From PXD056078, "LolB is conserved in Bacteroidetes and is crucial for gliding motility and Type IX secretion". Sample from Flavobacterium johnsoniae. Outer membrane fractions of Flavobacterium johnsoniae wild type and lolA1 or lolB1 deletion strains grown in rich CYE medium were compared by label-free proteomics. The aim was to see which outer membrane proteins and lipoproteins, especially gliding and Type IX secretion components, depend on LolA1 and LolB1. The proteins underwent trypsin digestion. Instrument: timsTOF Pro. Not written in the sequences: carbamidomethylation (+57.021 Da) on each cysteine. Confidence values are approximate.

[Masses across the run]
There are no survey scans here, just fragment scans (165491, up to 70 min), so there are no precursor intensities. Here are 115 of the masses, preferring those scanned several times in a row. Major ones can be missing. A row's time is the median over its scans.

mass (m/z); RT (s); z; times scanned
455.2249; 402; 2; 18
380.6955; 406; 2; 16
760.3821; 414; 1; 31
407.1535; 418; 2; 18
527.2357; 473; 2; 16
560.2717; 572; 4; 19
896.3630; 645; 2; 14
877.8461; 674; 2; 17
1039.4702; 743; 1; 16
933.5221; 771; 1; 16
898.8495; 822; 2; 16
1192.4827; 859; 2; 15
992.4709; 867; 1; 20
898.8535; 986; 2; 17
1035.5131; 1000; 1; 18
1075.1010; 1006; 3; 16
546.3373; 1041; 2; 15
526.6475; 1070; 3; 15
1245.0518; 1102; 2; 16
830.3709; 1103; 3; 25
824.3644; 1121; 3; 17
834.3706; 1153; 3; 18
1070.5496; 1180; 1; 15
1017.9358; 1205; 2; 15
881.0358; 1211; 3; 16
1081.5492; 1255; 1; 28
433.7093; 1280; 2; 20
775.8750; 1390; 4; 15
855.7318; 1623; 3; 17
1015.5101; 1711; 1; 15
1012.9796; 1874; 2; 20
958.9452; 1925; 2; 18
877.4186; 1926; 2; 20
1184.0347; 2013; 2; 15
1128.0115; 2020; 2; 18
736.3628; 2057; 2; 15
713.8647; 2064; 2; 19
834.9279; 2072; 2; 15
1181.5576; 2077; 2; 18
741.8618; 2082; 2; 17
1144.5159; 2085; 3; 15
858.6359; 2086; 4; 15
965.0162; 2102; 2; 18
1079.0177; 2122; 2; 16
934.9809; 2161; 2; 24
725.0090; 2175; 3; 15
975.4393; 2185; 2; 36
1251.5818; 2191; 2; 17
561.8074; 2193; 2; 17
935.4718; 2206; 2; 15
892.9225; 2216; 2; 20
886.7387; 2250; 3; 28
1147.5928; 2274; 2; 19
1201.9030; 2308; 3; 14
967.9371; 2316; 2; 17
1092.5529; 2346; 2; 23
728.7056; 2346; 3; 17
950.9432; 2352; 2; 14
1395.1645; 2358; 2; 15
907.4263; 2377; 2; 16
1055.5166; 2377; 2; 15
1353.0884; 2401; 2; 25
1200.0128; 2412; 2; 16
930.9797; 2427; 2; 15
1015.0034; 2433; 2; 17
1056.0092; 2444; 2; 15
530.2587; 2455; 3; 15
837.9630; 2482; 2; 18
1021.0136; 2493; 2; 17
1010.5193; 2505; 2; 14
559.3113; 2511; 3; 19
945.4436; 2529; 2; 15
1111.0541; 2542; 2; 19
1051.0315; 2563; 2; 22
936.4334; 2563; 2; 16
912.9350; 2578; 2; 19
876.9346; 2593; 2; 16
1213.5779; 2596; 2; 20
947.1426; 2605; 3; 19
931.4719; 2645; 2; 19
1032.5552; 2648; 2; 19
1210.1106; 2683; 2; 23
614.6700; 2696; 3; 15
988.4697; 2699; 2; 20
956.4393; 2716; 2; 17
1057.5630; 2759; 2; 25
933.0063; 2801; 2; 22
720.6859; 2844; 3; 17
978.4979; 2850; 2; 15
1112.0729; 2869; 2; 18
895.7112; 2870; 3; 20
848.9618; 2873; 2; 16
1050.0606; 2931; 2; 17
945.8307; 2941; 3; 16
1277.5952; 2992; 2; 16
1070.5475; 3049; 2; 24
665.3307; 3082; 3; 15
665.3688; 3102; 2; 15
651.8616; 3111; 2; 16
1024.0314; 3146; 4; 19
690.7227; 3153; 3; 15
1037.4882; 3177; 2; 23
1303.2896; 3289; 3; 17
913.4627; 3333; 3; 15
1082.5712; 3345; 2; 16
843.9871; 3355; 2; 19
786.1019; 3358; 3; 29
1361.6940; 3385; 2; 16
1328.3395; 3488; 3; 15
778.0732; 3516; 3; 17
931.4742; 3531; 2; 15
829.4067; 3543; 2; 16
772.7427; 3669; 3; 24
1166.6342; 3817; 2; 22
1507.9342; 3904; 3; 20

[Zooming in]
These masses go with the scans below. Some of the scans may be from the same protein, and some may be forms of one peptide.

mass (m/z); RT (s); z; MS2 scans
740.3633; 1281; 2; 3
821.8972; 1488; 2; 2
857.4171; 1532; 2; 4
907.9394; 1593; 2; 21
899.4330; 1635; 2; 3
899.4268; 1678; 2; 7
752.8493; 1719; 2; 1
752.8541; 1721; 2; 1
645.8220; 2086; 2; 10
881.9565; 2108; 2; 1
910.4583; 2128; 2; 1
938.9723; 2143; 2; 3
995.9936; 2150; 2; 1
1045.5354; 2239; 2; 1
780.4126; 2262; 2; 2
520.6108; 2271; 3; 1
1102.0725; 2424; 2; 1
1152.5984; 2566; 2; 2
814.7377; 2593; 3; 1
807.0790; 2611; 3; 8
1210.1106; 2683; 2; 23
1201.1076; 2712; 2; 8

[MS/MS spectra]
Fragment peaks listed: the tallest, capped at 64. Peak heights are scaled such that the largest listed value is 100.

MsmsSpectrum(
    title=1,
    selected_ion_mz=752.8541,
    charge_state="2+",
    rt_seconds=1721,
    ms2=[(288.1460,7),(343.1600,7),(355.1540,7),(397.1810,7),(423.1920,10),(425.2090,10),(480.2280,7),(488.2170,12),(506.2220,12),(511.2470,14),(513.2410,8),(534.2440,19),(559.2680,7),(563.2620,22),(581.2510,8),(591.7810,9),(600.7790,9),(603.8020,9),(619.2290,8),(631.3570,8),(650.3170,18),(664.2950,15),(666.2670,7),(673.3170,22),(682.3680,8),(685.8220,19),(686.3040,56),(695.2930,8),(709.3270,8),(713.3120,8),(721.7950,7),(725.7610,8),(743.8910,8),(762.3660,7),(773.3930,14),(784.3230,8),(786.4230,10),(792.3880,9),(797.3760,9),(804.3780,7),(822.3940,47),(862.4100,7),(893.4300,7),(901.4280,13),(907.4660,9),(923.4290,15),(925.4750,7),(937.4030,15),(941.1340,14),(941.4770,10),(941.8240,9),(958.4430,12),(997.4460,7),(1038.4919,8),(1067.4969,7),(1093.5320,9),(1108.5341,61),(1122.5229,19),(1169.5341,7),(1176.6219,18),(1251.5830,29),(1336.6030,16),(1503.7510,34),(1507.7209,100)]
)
Candidates, best first:
* TAYSTGGAITNAYTN [99%]
Peak identities: 1108.5341 = b12; 822.3940 = b9; 923.4290 = b10; 506.2220 = b5-H2O; 423.1920 = b4; 709.3270 = b8; 581.2510 = b6; 666.2670 = y6-NH3; 804.3780 = b9-H2O; 1169.5341 = y12

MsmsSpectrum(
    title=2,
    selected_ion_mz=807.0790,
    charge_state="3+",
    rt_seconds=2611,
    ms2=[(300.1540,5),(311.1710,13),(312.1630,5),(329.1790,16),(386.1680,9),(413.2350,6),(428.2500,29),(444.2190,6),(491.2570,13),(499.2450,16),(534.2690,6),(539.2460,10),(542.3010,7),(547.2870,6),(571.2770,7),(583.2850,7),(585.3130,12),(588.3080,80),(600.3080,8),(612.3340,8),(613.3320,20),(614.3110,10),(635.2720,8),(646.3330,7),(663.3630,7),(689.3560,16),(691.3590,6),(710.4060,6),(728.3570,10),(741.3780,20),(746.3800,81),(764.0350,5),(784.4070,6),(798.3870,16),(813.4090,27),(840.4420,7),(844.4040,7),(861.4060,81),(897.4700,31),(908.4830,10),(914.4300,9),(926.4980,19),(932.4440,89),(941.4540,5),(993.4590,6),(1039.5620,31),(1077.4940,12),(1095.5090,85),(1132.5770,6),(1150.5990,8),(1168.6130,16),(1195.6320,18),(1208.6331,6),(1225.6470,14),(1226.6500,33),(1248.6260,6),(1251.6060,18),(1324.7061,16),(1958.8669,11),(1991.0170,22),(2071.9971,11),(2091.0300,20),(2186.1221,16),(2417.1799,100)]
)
Candidates, best first:
* NTLVN(deam)GGGVILEGVYADGTPNTTR [85%]
* none of these [15%]
Peak identities: 932.4440 = y9; 1095.5090 = y10; 861.4060 = y8; 746.3800 = y7; 588.3080 = y5; 1039.5620 = b11; 428.2500 = b4; 813.4090 = b9; 2091.0300 = y21; 926.4980 = b10; 1251.6060 = y12; 329.1790 = b3; 1324.7061 = b14; 2186.1221 = y22-H2O; 689.3560 = y6; 1168.6130 = b12; 1225.6470 = b13; 311.1710 = b3-H2O; 491.2570 = y4; 1077.4940 = y10-H2O; 728.3570 = y7-H2O; 908.4830 = b10-H2O; 539.2460 = y10-H2O^2+; 914.4300 = y9-H2O; 600.3080 = b6; 1150.5990 = b12-H2O; 571.2770 = y5-NH3; 1208.6331 = b13-NH3; 300.1540 = int(LEG)

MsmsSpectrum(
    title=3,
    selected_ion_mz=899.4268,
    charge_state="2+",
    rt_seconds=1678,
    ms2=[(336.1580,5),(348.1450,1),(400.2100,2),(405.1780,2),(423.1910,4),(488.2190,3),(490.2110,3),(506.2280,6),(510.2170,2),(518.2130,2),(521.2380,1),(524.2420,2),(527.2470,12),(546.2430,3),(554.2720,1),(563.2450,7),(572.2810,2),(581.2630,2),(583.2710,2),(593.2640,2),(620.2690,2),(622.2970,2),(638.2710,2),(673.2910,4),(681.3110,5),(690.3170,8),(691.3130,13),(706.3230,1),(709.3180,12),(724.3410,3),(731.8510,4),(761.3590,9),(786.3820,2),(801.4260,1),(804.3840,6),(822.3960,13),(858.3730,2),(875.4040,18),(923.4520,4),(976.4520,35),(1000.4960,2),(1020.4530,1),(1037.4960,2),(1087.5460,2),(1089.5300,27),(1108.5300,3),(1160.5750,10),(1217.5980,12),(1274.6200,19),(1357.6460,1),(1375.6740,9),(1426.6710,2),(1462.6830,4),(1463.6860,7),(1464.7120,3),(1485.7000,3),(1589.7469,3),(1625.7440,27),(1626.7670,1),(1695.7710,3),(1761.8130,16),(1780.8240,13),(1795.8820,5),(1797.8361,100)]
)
Relative to scan 1, the neutral mass is about 293.15 Da heavier. Recurring here: scan 1's b4, b6, b8, b9 and b12. Moved by the same mass: scan 1's y12 to 1462.6830 (y15 here).
Candidates, best first:
* TAYSTGGAITNAYTN(-nh3)GPR [65%]
* none of these [35%]
Peak identities: 1797.8361 = parent; 976.4520 = y9; 1625.7440 = y16; 1089.5300 = y10; 1274.6200 = y13; 875.4040 = y8; 691.3130 = b8-H2O; 822.3960 = b9; 709.3180 = b8; 1217.5980 = y12; 527.2470 = y5; 1160.5750 = y11; 1375.6740 = y14; 761.3590 = y7; 690.3170 = y6; 563.2450 = b6-H2O; 506.2280 = b5-H2O; 804.3840 = b9-H2O; 336.1580 = b3; 731.8510 = y15^2+; 423.1910 = b4; 673.2910 = y6-NH3; 1462.6830 = y15; 923.4520 = b10; 1108.5300 = b12; 581.2630 = b6; 405.1780 = b4-H2O; 524.2420 = b5; 638.2710 = b7; 572.2810 = y11-NH3^2+; 1037.4960 = b11; 858.3730 = y8-NH3; 620.2690 = b7-H2O; 1357.6460 = y14-H2O; 1020.4530 = b11-NH3

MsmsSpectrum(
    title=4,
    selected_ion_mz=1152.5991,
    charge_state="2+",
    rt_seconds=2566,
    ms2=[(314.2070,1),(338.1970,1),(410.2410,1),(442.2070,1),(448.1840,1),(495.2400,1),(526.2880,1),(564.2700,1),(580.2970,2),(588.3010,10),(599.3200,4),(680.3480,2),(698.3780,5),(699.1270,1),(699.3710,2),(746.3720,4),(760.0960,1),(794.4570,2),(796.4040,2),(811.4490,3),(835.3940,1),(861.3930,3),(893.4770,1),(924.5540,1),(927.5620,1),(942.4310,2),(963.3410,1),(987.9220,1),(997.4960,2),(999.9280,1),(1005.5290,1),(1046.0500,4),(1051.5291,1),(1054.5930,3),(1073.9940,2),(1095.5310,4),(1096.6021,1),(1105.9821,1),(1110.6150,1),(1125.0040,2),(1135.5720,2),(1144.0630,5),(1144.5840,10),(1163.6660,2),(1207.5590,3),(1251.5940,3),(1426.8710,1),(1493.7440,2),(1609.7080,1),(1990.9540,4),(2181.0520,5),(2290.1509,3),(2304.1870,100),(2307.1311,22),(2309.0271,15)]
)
Relative to scan 2, the neutral mass is about 115.03 Da lighter. The peaks in common include that scan's y5, y7, y8 and y12. Shifted by that mass: that scan's b9 to 698.3780 (b8 here), b13 to 1110.6150 (b12 here).
Candidates, best first:
* TLVNGGGVILEGVYADGTPNTTR [90%]
Peak identities: 2304.1870 = parent; 588.3010 = y5; 1144.0630 = parent-NH3^2+; 698.3780 = b8; 1990.9540 = y20; 599.3200 = b7; 746.3720 = y7; 861.3930 = y8; 1251.5940 = y12; 1493.7440 = y14; 1110.6150 = b12; 314.2070 = b3; 410.2410 = b4-H2O; 924.5540 = b10

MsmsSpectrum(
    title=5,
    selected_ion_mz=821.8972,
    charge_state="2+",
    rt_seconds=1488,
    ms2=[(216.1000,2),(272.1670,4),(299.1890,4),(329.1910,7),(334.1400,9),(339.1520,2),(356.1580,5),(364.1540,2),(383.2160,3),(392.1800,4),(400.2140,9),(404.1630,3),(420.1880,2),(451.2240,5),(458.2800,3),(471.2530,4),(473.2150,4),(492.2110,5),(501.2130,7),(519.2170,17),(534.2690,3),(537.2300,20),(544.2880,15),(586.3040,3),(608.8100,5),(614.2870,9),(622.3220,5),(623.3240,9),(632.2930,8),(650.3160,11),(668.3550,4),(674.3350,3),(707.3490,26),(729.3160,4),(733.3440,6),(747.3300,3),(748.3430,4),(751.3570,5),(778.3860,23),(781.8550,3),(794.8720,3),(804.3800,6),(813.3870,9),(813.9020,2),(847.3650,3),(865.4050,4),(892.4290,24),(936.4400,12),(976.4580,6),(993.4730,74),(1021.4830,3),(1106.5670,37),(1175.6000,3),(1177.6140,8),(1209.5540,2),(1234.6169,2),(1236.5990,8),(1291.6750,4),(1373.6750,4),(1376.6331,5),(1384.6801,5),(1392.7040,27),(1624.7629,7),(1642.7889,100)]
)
Candidates, best first:
* YSTGGAITNAYTNGPR [99%]
Peak identities: 1642.7889 = parent; 993.4730 = y9; 1106.5670 = y10; 1392.7040 = y14; 707.3490 = y6; 892.4290 = y8; 778.3860 = y7; 537.2300 = b6; 519.2170 = b6-H2O; 544.2880 = y5; 936.4400 = b10; 650.3160 = b7; 813.3870 = parent-NH3^2+; 334.1400 = b3-H2O; 632.2930 = b7-H2O; 1177.6140 = y11; 329.1910 = y3; 733.3440 = b8-H2O; 976.4580 = y9-NH3; 622.3220 = a7; 751.3570 = b8; 608.8100 = y12-H2O^2+; 865.4050 = b9; 272.1670 = y2; 216.1000 = int(TN); 1234.6169 = y12

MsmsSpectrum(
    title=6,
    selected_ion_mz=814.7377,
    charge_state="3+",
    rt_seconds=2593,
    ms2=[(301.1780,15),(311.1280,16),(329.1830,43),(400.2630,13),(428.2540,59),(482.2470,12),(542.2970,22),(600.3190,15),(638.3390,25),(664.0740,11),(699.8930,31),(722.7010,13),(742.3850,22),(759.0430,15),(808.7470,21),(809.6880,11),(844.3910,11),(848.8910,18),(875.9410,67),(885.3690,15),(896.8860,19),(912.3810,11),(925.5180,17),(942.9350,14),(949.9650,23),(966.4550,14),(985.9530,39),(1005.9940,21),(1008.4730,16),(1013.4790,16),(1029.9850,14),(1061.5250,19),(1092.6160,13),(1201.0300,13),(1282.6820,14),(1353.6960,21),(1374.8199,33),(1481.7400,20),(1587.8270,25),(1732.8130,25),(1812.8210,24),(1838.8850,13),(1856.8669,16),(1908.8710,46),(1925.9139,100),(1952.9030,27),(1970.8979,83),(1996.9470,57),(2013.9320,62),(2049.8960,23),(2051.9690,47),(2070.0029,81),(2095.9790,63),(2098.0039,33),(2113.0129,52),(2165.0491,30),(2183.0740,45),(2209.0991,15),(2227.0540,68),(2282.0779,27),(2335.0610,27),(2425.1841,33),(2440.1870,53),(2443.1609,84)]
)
Candidates, best first:
* NTLVNGGGVILEGVYADGTPNTTR + an aluminium ion in place of three protons (+23.958 Da) (site open) [40%]
* none of these [60%]
Peak identities: 428.2540 = b4; 1996.9470 = y20-H2O; 329.1830 = b3; 638.3390 = b7-H2O; 542.2970 = b5; 808.7470 = parent-H2O^3+; 925.5180 = b10; 2209.0991 = y22-H2O; 885.3690 = y8

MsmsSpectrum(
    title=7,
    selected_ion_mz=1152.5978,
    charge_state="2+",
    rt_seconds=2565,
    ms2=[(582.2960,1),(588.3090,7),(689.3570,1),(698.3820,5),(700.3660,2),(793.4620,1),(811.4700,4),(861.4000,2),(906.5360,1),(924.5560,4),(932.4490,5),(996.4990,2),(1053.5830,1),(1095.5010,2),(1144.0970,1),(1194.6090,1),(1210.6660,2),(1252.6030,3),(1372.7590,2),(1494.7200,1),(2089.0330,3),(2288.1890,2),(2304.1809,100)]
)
The same precursor as scan 4 and at about the same time. Recurring here: scan 4's b8, b10, y5 and y8.
Candidates, best first:
* TLVNGGGVILEGVYADGTPNTTR [90%]
Peak identities: 2304.1809 = parent; 588.3090 = y5; 698.3820 = b8; 932.4490 = y9; 811.4700 = b9; 924.5560 = b10; 861.4000 = y8; 1095.5010 = y10; 1372.7590 = b14; 793.4620 = b9-H2O; 1053.5830 = b11; 582.2960 = b7-NH3; 1144.0970 = parent-NH3^2+; 906.5360 = b10-H2O; 689.3570 = y6

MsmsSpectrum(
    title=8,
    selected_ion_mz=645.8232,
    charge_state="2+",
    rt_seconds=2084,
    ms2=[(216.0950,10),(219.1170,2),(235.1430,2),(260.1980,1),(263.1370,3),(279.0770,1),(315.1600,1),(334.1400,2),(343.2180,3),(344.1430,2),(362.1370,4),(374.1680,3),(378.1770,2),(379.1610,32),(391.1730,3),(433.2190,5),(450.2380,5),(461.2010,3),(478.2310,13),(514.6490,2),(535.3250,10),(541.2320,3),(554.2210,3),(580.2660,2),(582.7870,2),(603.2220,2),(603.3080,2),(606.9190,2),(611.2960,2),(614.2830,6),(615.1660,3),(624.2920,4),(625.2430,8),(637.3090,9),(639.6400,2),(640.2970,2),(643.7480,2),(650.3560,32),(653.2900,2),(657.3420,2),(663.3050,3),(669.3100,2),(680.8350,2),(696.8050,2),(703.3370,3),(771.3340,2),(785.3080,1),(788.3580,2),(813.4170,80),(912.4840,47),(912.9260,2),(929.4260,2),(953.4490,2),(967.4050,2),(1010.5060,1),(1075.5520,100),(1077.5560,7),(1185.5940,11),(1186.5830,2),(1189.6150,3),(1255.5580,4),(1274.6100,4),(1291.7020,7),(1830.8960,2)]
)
Candidates, best first:
* SQYVYDAGFIK [99%]
Peak identities: 1075.5520 = y9; 813.4170 = y7; 912.4840 = y8; 379.1610 = b3; 650.3560 = y6; 478.2310 = b4; 1185.5940 = y10-H2O; 535.3250 = y5; 637.3090 = parent-NH3^2+; 450.2380 = a4; 362.1370 = b3-NH3; 461.2010 = b4-NH3; 541.2320 = int(YVYD); 1186.5830 = y10-NH3; 260.1980 = y2

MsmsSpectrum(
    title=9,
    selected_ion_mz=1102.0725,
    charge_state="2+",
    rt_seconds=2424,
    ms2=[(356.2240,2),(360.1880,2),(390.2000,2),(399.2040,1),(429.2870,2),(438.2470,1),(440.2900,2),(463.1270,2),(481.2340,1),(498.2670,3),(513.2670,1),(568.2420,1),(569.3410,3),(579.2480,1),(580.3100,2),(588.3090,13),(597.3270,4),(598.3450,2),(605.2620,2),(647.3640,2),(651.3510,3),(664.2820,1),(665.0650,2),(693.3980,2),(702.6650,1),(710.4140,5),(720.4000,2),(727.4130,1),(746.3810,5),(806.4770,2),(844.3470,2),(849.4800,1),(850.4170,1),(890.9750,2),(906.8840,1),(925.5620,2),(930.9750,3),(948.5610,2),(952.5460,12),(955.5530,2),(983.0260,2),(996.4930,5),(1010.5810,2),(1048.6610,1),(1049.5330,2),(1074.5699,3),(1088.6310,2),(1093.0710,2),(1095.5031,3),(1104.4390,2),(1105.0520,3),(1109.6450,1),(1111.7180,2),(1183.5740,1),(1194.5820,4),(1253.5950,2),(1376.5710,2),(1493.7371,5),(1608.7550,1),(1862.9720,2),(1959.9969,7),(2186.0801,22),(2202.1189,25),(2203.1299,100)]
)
Compared with scan 7, the neutral mass is about 101.05 Da lighter. The peaks in common include that scan's y5 and y10. Shifted by that mass: that scan's b8 to 597.3270 (b7 here), b9 to 710.4140 (b8 here), b11 to 952.5460 (b10 here).
Candidates, best first:
* LVNGGGVILEGVYADGTPNTTR [90%]
Peak identities: 2203.1299 = parent; 588.3090 = y5; 952.5460 = b10; 746.3810 = y7; 1493.7371 = y14; 710.4140 = b8; 597.3270 = b7; 1194.5820 = y11; 1095.5031 = y10; 498.2670 = b6; 569.3410 = a7; 360.1880 = y3-NH3; 580.3100 = b7-NH3; 693.3980 = b8-NH3; 1093.0710 = parent-H2O^2+; 806.4770 = b9-NH3; 481.2340 = b6-NH3

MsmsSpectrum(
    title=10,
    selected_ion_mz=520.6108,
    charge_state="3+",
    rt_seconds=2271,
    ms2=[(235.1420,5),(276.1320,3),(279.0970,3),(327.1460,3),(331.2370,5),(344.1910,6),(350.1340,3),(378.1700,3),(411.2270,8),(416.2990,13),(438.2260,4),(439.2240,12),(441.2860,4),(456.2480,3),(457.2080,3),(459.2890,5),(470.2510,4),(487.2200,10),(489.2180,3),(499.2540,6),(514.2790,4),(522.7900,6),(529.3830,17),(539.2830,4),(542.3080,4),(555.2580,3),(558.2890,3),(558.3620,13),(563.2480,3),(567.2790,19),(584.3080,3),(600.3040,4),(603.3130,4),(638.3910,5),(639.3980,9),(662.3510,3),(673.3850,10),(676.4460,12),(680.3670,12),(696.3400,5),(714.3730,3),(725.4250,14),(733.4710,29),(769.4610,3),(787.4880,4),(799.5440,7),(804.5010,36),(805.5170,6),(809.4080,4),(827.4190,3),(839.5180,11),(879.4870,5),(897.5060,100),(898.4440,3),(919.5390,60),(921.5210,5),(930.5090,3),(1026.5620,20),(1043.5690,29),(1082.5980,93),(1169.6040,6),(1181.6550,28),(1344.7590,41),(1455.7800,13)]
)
Relative to scan 8, this peptide measures about 269.18 Da heavier. Shifted by that mass: scan 8's y2 to 529.3830 (y4 here), y5 to 804.5010 (y7 here), y6 to 919.5390 (y8 here), y7 to 1082.5980 (y9 here), y8 to 1181.6550 (y10 here).
Candidates, best first:
* SQYVYDAGFIKLR [99%]
Peak identities: 1082.5980 = y9; 919.5390 = y8; 804.5010 = y7; 733.4710 = y6; 1181.6550 = y10; 529.3830 = y4; 416.2990 = y3; 1455.7800 = y12-NH3; 676.4460 = y5; 787.4880 = y7-NH3; 350.1340 = int(YDA); 276.1320 = int(AGF)

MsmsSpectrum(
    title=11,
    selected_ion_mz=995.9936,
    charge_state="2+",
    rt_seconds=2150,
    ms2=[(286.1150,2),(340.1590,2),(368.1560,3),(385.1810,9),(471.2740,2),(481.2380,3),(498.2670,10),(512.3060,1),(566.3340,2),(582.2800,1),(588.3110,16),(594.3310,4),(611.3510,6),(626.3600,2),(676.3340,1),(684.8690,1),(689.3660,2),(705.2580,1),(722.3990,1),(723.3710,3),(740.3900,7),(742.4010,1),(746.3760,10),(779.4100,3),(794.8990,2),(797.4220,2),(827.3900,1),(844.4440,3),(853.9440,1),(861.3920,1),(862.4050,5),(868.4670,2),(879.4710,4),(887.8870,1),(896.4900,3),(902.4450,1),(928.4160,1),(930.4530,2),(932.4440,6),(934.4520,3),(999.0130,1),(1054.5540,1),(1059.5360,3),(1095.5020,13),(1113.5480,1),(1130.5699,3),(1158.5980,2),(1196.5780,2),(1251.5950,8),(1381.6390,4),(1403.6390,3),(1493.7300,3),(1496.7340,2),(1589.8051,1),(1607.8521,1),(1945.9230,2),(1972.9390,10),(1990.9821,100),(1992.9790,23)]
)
Compared with scan 9, the neutral mass is about 212.16 Da lighter. Recurring here: that scan's y5, y7, y10 and y14. Moved by the same mass: scan 9's b6 to 286.1150 (b4 here), b8 to 498.2670 (b6 here), b10 to 740.3900 (b8 here).
Candidates, best first:
* NGGGVILEGVYADGTPNTTR [99%]
Peak identities: 1990.9821 = parent; 588.3110 = y5; 1095.5020 = y10; 498.2670 = b6; 746.3760 = y7; 385.1810 = b5; 1251.5950 = y12; 740.3900 = b8; 932.4440 = y9; 611.3510 = b7; 594.3310 = b7-NH3; 879.4710 = b10-NH3; 1059.5360 = b11; 368.1560 = b5-NH3; 481.2380 = b6-NH3; 844.4440 = y16-H2O^2+; 1493.7300 = y14; 723.3710 = b8-NH3; 779.4100 = b9-H2O; 1130.5699 = b12; 896.4900 = b10; 797.4220 = b9; 286.1150 = b4; 794.8990 = y15-H2O^2+; 689.3660 = y6; 930.4530 = y19-NH3^2+; 1113.5480 = b12-NH3; 861.3920 = y8; 1589.8051 = y15-NH3

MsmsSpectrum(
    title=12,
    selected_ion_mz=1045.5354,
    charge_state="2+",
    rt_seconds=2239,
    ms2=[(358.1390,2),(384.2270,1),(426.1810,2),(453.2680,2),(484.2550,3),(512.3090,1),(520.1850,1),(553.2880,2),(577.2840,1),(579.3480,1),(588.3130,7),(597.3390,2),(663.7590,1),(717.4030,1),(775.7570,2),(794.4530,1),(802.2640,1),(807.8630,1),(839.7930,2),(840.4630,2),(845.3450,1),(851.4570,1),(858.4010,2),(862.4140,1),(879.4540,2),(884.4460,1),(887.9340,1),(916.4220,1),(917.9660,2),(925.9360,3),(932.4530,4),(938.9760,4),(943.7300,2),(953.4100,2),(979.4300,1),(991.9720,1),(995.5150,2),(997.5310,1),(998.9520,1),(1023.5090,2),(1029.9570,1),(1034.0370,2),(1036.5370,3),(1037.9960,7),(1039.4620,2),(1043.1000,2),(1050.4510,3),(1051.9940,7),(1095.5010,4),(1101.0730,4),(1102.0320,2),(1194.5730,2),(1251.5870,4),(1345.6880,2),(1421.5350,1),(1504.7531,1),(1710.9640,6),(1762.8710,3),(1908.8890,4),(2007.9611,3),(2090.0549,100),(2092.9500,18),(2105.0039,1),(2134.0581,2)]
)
Relative to scan 11, the neutral mass is about 99.08 Da heavier. Recurring here: scan 11's y5, y9, y10 and y12. Shifted by that mass: scan 11's b5 to 484.2550 (b6 here), b6 to 597.3390 (b7 here).
Candidates, best first:
* VNGGGVILEGVYADGTPNTTR [90%]
Peak identities: 2090.0549 = parent; 588.3130 = y5; 932.4530 = y9; 1251.5870 = y12; 938.9760 = y19^2+; 1095.5010 = y10; 484.2550 = b6; 1036.5370 = parent-H2O^2+; 1762.8710 = y17; 597.3390 = b7; 1194.5730 = y11; 879.4540 = b10-NH3

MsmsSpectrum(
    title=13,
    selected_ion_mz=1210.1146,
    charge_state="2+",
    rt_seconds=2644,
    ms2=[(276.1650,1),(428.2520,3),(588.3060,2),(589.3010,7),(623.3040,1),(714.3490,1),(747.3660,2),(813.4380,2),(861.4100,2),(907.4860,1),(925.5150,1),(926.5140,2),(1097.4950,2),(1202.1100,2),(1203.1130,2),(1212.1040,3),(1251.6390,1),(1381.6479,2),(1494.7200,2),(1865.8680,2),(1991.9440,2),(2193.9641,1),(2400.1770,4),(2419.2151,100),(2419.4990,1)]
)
Candidates, best first:
* NTLVNGGGVILEGVYADGTPN(deam)TTR [75%]
* none of these [25%]
Peak identities: 2419.2151 = parent; 589.3010 = y5; 428.2520 = b4; 747.3660 = y7; 1381.6479 = y13; 1494.7200 = y14; 1991.9440 = y20; 907.4860 = b10-H2O; 276.1650 = y2; 925.5150 = b10

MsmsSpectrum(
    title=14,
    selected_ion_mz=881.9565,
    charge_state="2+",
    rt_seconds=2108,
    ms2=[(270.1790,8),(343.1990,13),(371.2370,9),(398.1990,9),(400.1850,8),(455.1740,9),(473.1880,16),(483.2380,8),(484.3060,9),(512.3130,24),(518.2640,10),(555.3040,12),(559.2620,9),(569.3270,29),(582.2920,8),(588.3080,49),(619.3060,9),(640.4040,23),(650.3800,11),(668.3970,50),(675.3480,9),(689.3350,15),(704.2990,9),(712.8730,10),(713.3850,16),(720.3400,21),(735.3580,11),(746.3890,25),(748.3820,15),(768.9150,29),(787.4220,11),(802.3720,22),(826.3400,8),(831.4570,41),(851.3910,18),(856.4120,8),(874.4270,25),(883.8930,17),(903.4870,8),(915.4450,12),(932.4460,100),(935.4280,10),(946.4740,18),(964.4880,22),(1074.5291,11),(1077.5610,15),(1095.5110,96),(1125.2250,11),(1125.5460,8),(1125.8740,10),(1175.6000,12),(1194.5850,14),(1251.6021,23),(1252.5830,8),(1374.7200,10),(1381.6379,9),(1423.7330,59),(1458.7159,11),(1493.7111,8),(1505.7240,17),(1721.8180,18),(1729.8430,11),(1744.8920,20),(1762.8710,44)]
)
Compared with scan 11, the neutral mass is about 228.07 Da lighter. Shared peaks include scan 11's y5, y7, y9, y10, y12 and y14. Moved by the same mass: that scan's b8 to 512.3130 (b5 here), b11 to 831.4570 (b8 here).
Candidates, best first:
* GVILEGVYADGTPNTTR [99%]
Peak identities: 932.4460 = y9; 1095.5110 = y10; 668.3970 = b7; 588.3080 = y5; 831.4570 = b8; 569.3270 = b6; 746.3890 = y7; 512.3130 = b5; 640.4040 = a7; 1251.6021 = y12; 1194.5850 = y11; 1175.6000 = b12; 1074.5291 = b11; 650.3800 = b7-H2O; 1493.7111 = y14; 270.1790 = b3

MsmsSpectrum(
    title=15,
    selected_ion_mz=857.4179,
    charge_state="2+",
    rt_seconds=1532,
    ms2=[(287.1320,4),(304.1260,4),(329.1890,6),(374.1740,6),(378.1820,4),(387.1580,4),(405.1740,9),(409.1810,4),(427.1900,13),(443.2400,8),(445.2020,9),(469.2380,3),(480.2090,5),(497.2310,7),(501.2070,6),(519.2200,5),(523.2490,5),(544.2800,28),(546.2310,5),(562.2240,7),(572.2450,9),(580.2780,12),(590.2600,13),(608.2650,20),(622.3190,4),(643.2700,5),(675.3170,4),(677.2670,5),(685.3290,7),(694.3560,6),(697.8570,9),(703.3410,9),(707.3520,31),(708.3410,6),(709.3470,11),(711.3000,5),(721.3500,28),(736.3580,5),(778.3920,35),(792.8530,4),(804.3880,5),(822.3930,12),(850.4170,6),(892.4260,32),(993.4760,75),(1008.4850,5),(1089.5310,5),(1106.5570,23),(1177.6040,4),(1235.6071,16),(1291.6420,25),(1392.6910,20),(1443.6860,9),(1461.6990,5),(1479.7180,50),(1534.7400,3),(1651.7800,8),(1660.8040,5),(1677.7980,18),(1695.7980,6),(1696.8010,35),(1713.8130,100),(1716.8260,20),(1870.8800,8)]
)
Compared with scan 5, the neutral mass is about 71.04 Da heavier. The peaks in common include scan 5's y5, y6, y7, y8, y9, y10, y11 and y14. Moved by the same mass: scan 5's b6 to 608.2650 (b7 here), b7 to 721.3500 (b8 here), b8 to 822.3930 (b9 here).
Candidates, best first:
* AYSTGGAITNAYTNGPR [99%]
Peak identities: 1713.8130 = parent; 993.4760 = y9; 1479.7180 = y15; 778.3920 = y7; 892.4260 = y8; 707.3520 = y6; 721.3500 = b8; 544.2800 = y5; 1291.6420 = y13; 1106.5570 = y10; 608.2650 = b7; 1392.6910 = y14; 590.2600 = b7-H2O; 822.3930 = b9; 703.3410 = b8-H2O; 405.1740 = b4-H2O; 443.2400 = y4; 329.1890 = y3; 1089.5310 = y10-NH3; 480.2090 = b5; 804.3880 = b9-H2O; 1461.6990 = y15-H2O; 519.2200 = b6-H2O; 1177.6040 = y11; 304.1260 = b3-H2O

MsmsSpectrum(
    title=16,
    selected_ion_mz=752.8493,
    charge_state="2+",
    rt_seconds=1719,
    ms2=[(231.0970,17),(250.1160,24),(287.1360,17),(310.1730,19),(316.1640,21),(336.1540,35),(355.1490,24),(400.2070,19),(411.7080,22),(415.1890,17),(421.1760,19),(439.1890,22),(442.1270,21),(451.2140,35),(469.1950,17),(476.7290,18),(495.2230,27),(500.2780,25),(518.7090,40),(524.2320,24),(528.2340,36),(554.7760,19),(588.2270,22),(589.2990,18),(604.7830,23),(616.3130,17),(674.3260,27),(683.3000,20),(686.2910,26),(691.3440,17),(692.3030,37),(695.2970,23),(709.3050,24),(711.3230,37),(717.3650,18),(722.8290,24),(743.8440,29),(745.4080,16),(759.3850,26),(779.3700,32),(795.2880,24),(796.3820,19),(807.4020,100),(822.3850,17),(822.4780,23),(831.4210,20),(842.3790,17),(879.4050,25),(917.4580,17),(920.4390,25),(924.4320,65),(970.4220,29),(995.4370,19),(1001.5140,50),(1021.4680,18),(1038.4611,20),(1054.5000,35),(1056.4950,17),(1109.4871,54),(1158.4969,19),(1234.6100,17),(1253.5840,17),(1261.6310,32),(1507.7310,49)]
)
Candidates, best first:
* TAYSTGGAITNAYTN [60%]
* none of these [40%]
Peak identities: 924.4320 = y9; 336.1540 = b3; 779.3700 = y7-NH3; 743.8440 = parent-H2O^2+; 524.2320 = b5; 709.3050 = b8; 683.3000 = y6; 796.3820 = y7; 1253.5840 = b13-H2O; 822.3850 = b9

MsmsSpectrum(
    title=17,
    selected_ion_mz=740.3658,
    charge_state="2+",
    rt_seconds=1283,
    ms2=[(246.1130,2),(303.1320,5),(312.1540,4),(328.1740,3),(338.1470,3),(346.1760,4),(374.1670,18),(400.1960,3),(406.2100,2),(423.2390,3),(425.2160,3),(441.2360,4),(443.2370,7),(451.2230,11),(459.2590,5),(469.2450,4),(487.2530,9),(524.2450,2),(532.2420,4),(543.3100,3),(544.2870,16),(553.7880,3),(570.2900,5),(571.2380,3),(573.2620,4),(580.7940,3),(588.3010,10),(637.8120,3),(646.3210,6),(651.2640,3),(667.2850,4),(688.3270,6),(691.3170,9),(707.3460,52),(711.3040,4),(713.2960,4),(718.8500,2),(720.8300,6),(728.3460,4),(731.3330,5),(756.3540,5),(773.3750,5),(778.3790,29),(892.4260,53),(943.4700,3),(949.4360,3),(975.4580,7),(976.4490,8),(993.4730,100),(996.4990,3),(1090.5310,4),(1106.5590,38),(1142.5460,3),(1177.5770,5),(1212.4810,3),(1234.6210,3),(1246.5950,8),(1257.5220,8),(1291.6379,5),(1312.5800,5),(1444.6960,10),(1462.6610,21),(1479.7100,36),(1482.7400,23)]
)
Against scan 5, the neutral mass is about 163.06 Da lighter. Recurring here: scan 5's y5, y6, y7, y8, y9, y10 and y12. Moved by the same mass: scan 5's b6 to 374.1670 (b5 here), b7 to 487.2530 (b6 here), b8 to 588.3010 (b7 here), b10 to 773.3750 (b9 here).
Candidates, best first:
* STGGAITNAYTNGPR [99%]
Peak identities: 993.4730 = y9; 892.4260 = y8; 707.3460 = y6; 1106.5590 = y10; 1479.7100 = parent; 778.3790 = y7; 374.1670 = b5; 544.2870 = y5; 588.3010 = b7; 487.2530 = b6; 976.4490 = y9-NH3; 975.4580 = y9-H2O; 443.2370 = y4; 688.3270 = y14-NH3^2+; 646.3210 = y13^2+; 1177.5770 = y11; 773.3750 = b9; 303.1320 = b4; 756.3540 = b9-NH3; 570.2900 = b7-H2O; 459.2590 = a6; 1291.6379 = y13; 469.2450 = b6-H2O; 580.7940 = y11-NH3^2+; 553.7880 = y10^2+; 1234.6210 = y12; 637.8120 = y13-NH3^2+; 246.1130 = b3

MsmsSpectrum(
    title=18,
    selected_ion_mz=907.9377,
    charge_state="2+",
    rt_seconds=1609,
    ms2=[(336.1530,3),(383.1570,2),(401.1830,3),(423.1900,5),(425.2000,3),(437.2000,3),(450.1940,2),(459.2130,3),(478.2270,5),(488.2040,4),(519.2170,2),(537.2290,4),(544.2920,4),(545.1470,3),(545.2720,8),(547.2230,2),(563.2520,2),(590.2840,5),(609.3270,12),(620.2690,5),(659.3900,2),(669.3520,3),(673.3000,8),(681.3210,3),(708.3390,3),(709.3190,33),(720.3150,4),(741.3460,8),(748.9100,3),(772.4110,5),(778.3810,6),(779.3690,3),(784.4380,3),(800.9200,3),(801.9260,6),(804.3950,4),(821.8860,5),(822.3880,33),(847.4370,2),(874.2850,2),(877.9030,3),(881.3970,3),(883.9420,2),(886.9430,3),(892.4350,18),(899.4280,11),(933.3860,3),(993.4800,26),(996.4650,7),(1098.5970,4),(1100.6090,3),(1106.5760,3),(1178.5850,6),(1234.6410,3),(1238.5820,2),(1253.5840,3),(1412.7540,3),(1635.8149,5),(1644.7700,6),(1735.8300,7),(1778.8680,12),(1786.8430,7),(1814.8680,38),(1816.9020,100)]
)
Compared with scan 15, this peptide measures about 101.04 Da heavier. The peaks in common include scan 15's y5, y7, y8, y9 and y10. Moved by the same mass: scan 15's b7 to 709.3190 (b8 here), b8 to 822.3880 (b9 here).
Candidates, best first:
* TAYSTGGAITNAYTNGPR [99%]
Peak identities: 1814.8680 = parent; 822.3880 = b9; 709.3190 = b8; 993.4800 = y9; 892.4350 = y8; 899.4280 = parent-NH3^2+; 545.2720 = y10-NH3^2+; 778.3810 = y7; 821.8860 = y16^2+; 423.1900 = b4; 620.2690 = b7-H2O; 804.3950 = b9-H2O; 544.2920 = y5; 336.1530 = b3; 1234.6410 = y12; 1106.5760 = y10; 681.3210 = a8; 1253.5840 = b13-H2O; 563.2520 = b6-H2O

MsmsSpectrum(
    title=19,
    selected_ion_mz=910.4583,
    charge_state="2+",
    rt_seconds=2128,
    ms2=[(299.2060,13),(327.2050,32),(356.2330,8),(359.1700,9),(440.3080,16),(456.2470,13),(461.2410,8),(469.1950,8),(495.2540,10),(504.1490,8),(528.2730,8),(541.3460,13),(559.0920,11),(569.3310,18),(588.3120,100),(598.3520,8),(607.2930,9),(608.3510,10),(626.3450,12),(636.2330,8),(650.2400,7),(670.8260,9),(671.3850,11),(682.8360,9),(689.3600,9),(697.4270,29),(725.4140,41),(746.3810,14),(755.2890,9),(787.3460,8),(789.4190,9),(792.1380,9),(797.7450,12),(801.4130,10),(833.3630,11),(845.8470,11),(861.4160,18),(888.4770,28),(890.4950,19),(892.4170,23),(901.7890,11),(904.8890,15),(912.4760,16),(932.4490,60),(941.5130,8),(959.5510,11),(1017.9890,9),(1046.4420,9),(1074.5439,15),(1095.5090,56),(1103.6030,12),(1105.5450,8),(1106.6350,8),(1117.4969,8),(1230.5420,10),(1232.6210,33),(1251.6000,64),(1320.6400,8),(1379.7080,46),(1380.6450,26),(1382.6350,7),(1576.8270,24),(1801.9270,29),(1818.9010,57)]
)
Relative to scan 14, the neutral mass is about 57.00 Da heavier. Shared peaks include that scan's y5, y7, y9, y10 and y12. Moved by the same mass: that scan's b7 to 725.4140 (b8 here), b8 to 888.4770 (b9 here), b12 to 1232.6210 (b13 here).
Candidates, best first:
* GGVILEGVYADGTPNTTR [99%]
Peak identities: 588.3120 = y5; 1251.6000 = y12; 932.4490 = y9; 1095.5090 = y10; 725.4140 = b8; 1232.6210 = b13; 327.2050 = b4; 697.4270 = a8; 888.4770 = b9; 1380.6450 = y13; 569.3310 = b6; 861.4160 = y8; 1074.5439 = b11; 746.3810 = y7; 299.2060 = a4; 689.3600 = y6; 941.5130 = b10-H2O

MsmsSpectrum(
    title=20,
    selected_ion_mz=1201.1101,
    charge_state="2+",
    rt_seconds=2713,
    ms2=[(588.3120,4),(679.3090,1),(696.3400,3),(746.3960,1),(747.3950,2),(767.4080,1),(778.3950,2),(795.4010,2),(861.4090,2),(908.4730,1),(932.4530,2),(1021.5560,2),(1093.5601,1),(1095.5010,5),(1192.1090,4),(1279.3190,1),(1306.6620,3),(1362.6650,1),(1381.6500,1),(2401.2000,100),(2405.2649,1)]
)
Candidates, best first:
* NTLVN(-nh3)GGGVILEGVYADGTPNTTR [30%]
* N(-nh3)TLVNGGGVILEGVYADGTPNTTR [5%]
* none of these [65%]
Peak identities for the leading candidate: 2401.2000 = parent; 1095.5010 = y10; 1192.1090 = parent-H2O^2+; 588.3120 = y5; 696.3400 = b8; 932.4530 = y9; 861.4090 = y8; 795.4010 = b9; 1021.5560 = b11; 1093.5601 = y22^2+; 679.3090 = b8-NH3; 908.4730 = b10; 767.4080 = a9

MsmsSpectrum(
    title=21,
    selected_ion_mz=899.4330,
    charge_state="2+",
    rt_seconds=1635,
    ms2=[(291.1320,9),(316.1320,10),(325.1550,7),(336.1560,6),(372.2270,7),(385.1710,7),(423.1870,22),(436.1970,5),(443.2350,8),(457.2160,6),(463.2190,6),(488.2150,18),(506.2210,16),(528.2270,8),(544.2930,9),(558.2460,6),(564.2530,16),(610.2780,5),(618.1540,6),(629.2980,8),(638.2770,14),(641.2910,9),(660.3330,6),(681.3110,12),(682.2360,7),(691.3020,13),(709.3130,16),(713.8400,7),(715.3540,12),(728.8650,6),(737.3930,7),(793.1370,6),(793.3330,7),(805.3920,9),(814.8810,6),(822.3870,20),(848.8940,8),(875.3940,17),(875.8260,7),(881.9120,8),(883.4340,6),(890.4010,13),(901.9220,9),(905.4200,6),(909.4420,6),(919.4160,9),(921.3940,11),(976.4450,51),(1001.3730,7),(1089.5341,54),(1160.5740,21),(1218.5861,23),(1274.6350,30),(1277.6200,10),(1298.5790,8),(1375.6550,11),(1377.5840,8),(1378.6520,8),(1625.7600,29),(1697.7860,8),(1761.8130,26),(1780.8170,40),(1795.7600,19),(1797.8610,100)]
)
Against scan 18, the neutral mass is about 17.01 Da lighter. Shared peaks include that scan's b3, b4, b8, b9 and y5.
Candidates, best first:
* TAYSTGGAITN(-nh3)AYTNGPR [70%]
* none of these [30%]
Peak identities: 1089.5341 = y10; 976.4450 = y9; 1274.6350 = y13; 1625.7600 = y16; 423.1870 = b4; 1160.5740 = y11; 822.3870 = b9; 875.3940 = y8; 506.2210 = b5-H2O; 709.3130 = b8; 638.2770 = b7; 691.3020 = b8-H2O; 890.4010 = parent-H2O^2+; 1375.6550 = y14; 544.2930 = y5; 443.2350 = y4; 848.8940 = y17^2+; 629.2980 = y13-NH3^2+; 905.4200 = b10-H2O; 336.1560 = b3; 610.2780 = a7

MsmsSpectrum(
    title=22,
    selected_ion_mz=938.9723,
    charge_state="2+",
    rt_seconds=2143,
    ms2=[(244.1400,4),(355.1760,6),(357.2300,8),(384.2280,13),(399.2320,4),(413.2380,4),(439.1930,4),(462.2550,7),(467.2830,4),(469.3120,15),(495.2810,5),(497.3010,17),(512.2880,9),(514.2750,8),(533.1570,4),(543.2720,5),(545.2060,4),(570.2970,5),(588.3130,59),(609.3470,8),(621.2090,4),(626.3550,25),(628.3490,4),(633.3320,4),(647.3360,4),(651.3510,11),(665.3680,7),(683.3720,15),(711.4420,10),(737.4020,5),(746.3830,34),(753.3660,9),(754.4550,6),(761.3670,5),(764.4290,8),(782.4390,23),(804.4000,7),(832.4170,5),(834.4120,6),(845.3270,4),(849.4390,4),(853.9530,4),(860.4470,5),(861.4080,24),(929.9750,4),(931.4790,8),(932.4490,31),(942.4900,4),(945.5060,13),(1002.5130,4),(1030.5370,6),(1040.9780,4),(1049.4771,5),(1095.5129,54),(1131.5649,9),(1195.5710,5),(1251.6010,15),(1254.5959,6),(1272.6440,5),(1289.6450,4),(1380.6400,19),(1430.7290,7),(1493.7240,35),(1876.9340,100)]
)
Against scan 19, the neutral mass is about 57.03 Da heavier. Recurring here: scan 19's y5, y7, y8, y9, y10, y12 and y13. Moved by the same mass: that scan's b4 to 384.2280 (b5 here), b6 to 626.3550 (b7 here), b8 to 782.4390 (b9 here), b9 to 945.5060 (b10 here), b11 to 1131.5649 (b12 here).
Candidates, best first:
* GGGVILEGVYADGTPNTTR [99%]
Peak identities: 1876.9340 = parent; 588.3130 = y5; 1095.5129 = y10; 1493.7240 = y14; 746.3830 = y7; 932.4490 = y9; 626.3550 = b7; 861.4080 = y8; 782.4390 = b9; 1380.6400 = y13; 497.3010 = b6; 683.3720 = b8; 469.3120 = a6; 1251.6010 = y12; 384.2280 = b5; 945.5060 = b10; 1131.5649 = b12; 764.4290 = b9-H2O; 665.3680 = b8-H2O; 570.2970 = y5-H2O; 929.9750 = parent-H2O^2+; 1289.6450 = b14; 413.2380 = int(ILEG)

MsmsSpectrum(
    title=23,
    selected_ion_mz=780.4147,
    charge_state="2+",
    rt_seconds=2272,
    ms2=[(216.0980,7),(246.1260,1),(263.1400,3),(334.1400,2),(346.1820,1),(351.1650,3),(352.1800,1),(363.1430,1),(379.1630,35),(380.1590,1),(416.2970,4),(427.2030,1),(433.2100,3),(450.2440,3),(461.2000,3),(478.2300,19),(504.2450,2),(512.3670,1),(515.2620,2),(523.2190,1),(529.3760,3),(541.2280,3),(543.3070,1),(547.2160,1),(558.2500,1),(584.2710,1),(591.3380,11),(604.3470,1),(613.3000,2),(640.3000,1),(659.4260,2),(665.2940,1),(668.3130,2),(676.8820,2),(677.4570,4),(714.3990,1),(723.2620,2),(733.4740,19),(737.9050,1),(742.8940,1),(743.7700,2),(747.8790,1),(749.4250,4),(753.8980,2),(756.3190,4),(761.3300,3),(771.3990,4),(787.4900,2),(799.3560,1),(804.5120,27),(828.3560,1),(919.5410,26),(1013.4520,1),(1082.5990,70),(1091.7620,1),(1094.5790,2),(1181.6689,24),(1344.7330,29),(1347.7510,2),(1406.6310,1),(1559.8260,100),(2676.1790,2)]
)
Same neutral mass as scan 10, at another charge and at about the same time. The peaks in common include scan 10's y3, y4, y6, y7, y8, y9 and y10.
Candidates, best first:
* SQYVYDAGFIKLR [99%]
Peak identities: 1559.8260 = parent; 1082.5990 = y9; 379.1630 = b3; 1344.7330 = y11; 804.5120 = y7; 919.5410 = y8; 1181.6689 = y10; 733.4740 = y6; 478.2300 = b4; 591.3380 = y10^2+; 216.0980 = b2; 416.2970 = y3; 756.3190 = b6; 263.1400 = int(YV); 529.3760 = y4; 461.2000 = b4-NH3; 541.2280 = int(YVYD); 351.1650 = a3; 787.4900 = y7-NH3; 659.4260 = y5-NH3

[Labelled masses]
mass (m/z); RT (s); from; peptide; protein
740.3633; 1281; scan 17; STGGAITNAYTNGPR; SusC-like TonB-dependent receptor (A5FMY7)
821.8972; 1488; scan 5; YSTGGAITNAYTNGPR; SusC-like TonB-dependent receptor (A5FMY7)
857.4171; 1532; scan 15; AYSTGGAITNAYTNGPR; SusC-like TonB-dependent receptor (A5FMY7)
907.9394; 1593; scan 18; TAYSTGGAITNAYTNGPR; SusC-like TonB-dependent receptor (A5FMY7)
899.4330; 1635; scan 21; TAYSTGGAITN(-nh3)AYTNGPR (uncertain); SusC-like TonB-dependent receptor (A5FMY7), if the peptide is right
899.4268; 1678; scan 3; TAYSTGGAITNAYTN(-nh3)GPR (uncertain); SusC-like TonB-dependent receptor (A5FMY7), if the peptide is right
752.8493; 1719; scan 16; TAYSTGGAITNAYTN (uncertain); SusC-like TonB-dependent receptor (A5FMY7), if the peptide is right
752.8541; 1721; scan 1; TAYSTGGAITNAYTN; SusC-like TonB-dependent receptor (A5FMY7)
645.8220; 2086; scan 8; SQYVYDAGFIK; SusC-like TonB-dependent receptor (A5FMY7)
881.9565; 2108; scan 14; GVILEGVYADGTPNTTR; SusC-like TonB-dependent receptor (A5FMY7)
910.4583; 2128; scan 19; GGVILEGVYADGTPNTTR; SusC-like TonB-dependent receptor (A5FMY7)
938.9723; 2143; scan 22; GGGVILEGVYADGTPNTTR; SusC-like TonB-dependent receptor (A5FMY7)
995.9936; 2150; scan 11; NGGGVILEGVYADGTPNTTR; SusC-like TonB-dependent receptor (A5FMY7)
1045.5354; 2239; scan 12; VNGGGVILEGVYADGTPNTTR; SusC-like TonB-dependent receptor (A5FMY7)
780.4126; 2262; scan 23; SQYVYDAGFIKLR; SusC-like TonB-dependent receptor (A5FMY7)
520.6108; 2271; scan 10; SQYVYDAGFIKLR; SusC-like TonB-dependent receptor (A5FMY7)
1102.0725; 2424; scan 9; LVNGGGVILEGVYADGTPNTTR; SusC-like TonB-dependent receptor (A5FMY7)
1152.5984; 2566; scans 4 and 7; TLVNGGGVILEGVYADGTPNTTR; SusC-like TonB-dependent receptor (A5FMY7)
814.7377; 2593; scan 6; NTLVNGGGVILEGVYADGTPNTTR plus an aluminium ion in place of three protons (+23.958 Da), site not determined (only a guess); SusC-like TonB-dependent receptor (A5FMY7), if the peptide is right
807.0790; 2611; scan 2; NTLVN(deam)GGGVILEGVYADGTPNTTR; SusC-like TonB-dependent receptor (A5FMY7)
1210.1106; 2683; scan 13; NTLVNGGGVILEGVYADGTPN(deam)TTR (uncertain); SusC-like TonB-dependent receptor (A5FMY7), if the peptide is right
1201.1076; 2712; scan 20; NTLVN(-nh3)GGGVILEGVYADGTPNTTR (only a guess); SusC-like TonB-dependent receptor (A5FMY7), if the peptide is right

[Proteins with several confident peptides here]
- Scans 1, 2, 4, 5, 7, 8, 9, 10, 11, 12, 14, 15, 17, 18, 19, 22 and 23: 15 peptides of SusC-like TonB-dependent receptor (Fjoh_0403, A5FMY7). These scans cover residues 955-1009 of its 1083 residues. Scans 3, 6, 13, 16, 20 and 21 may belong here too.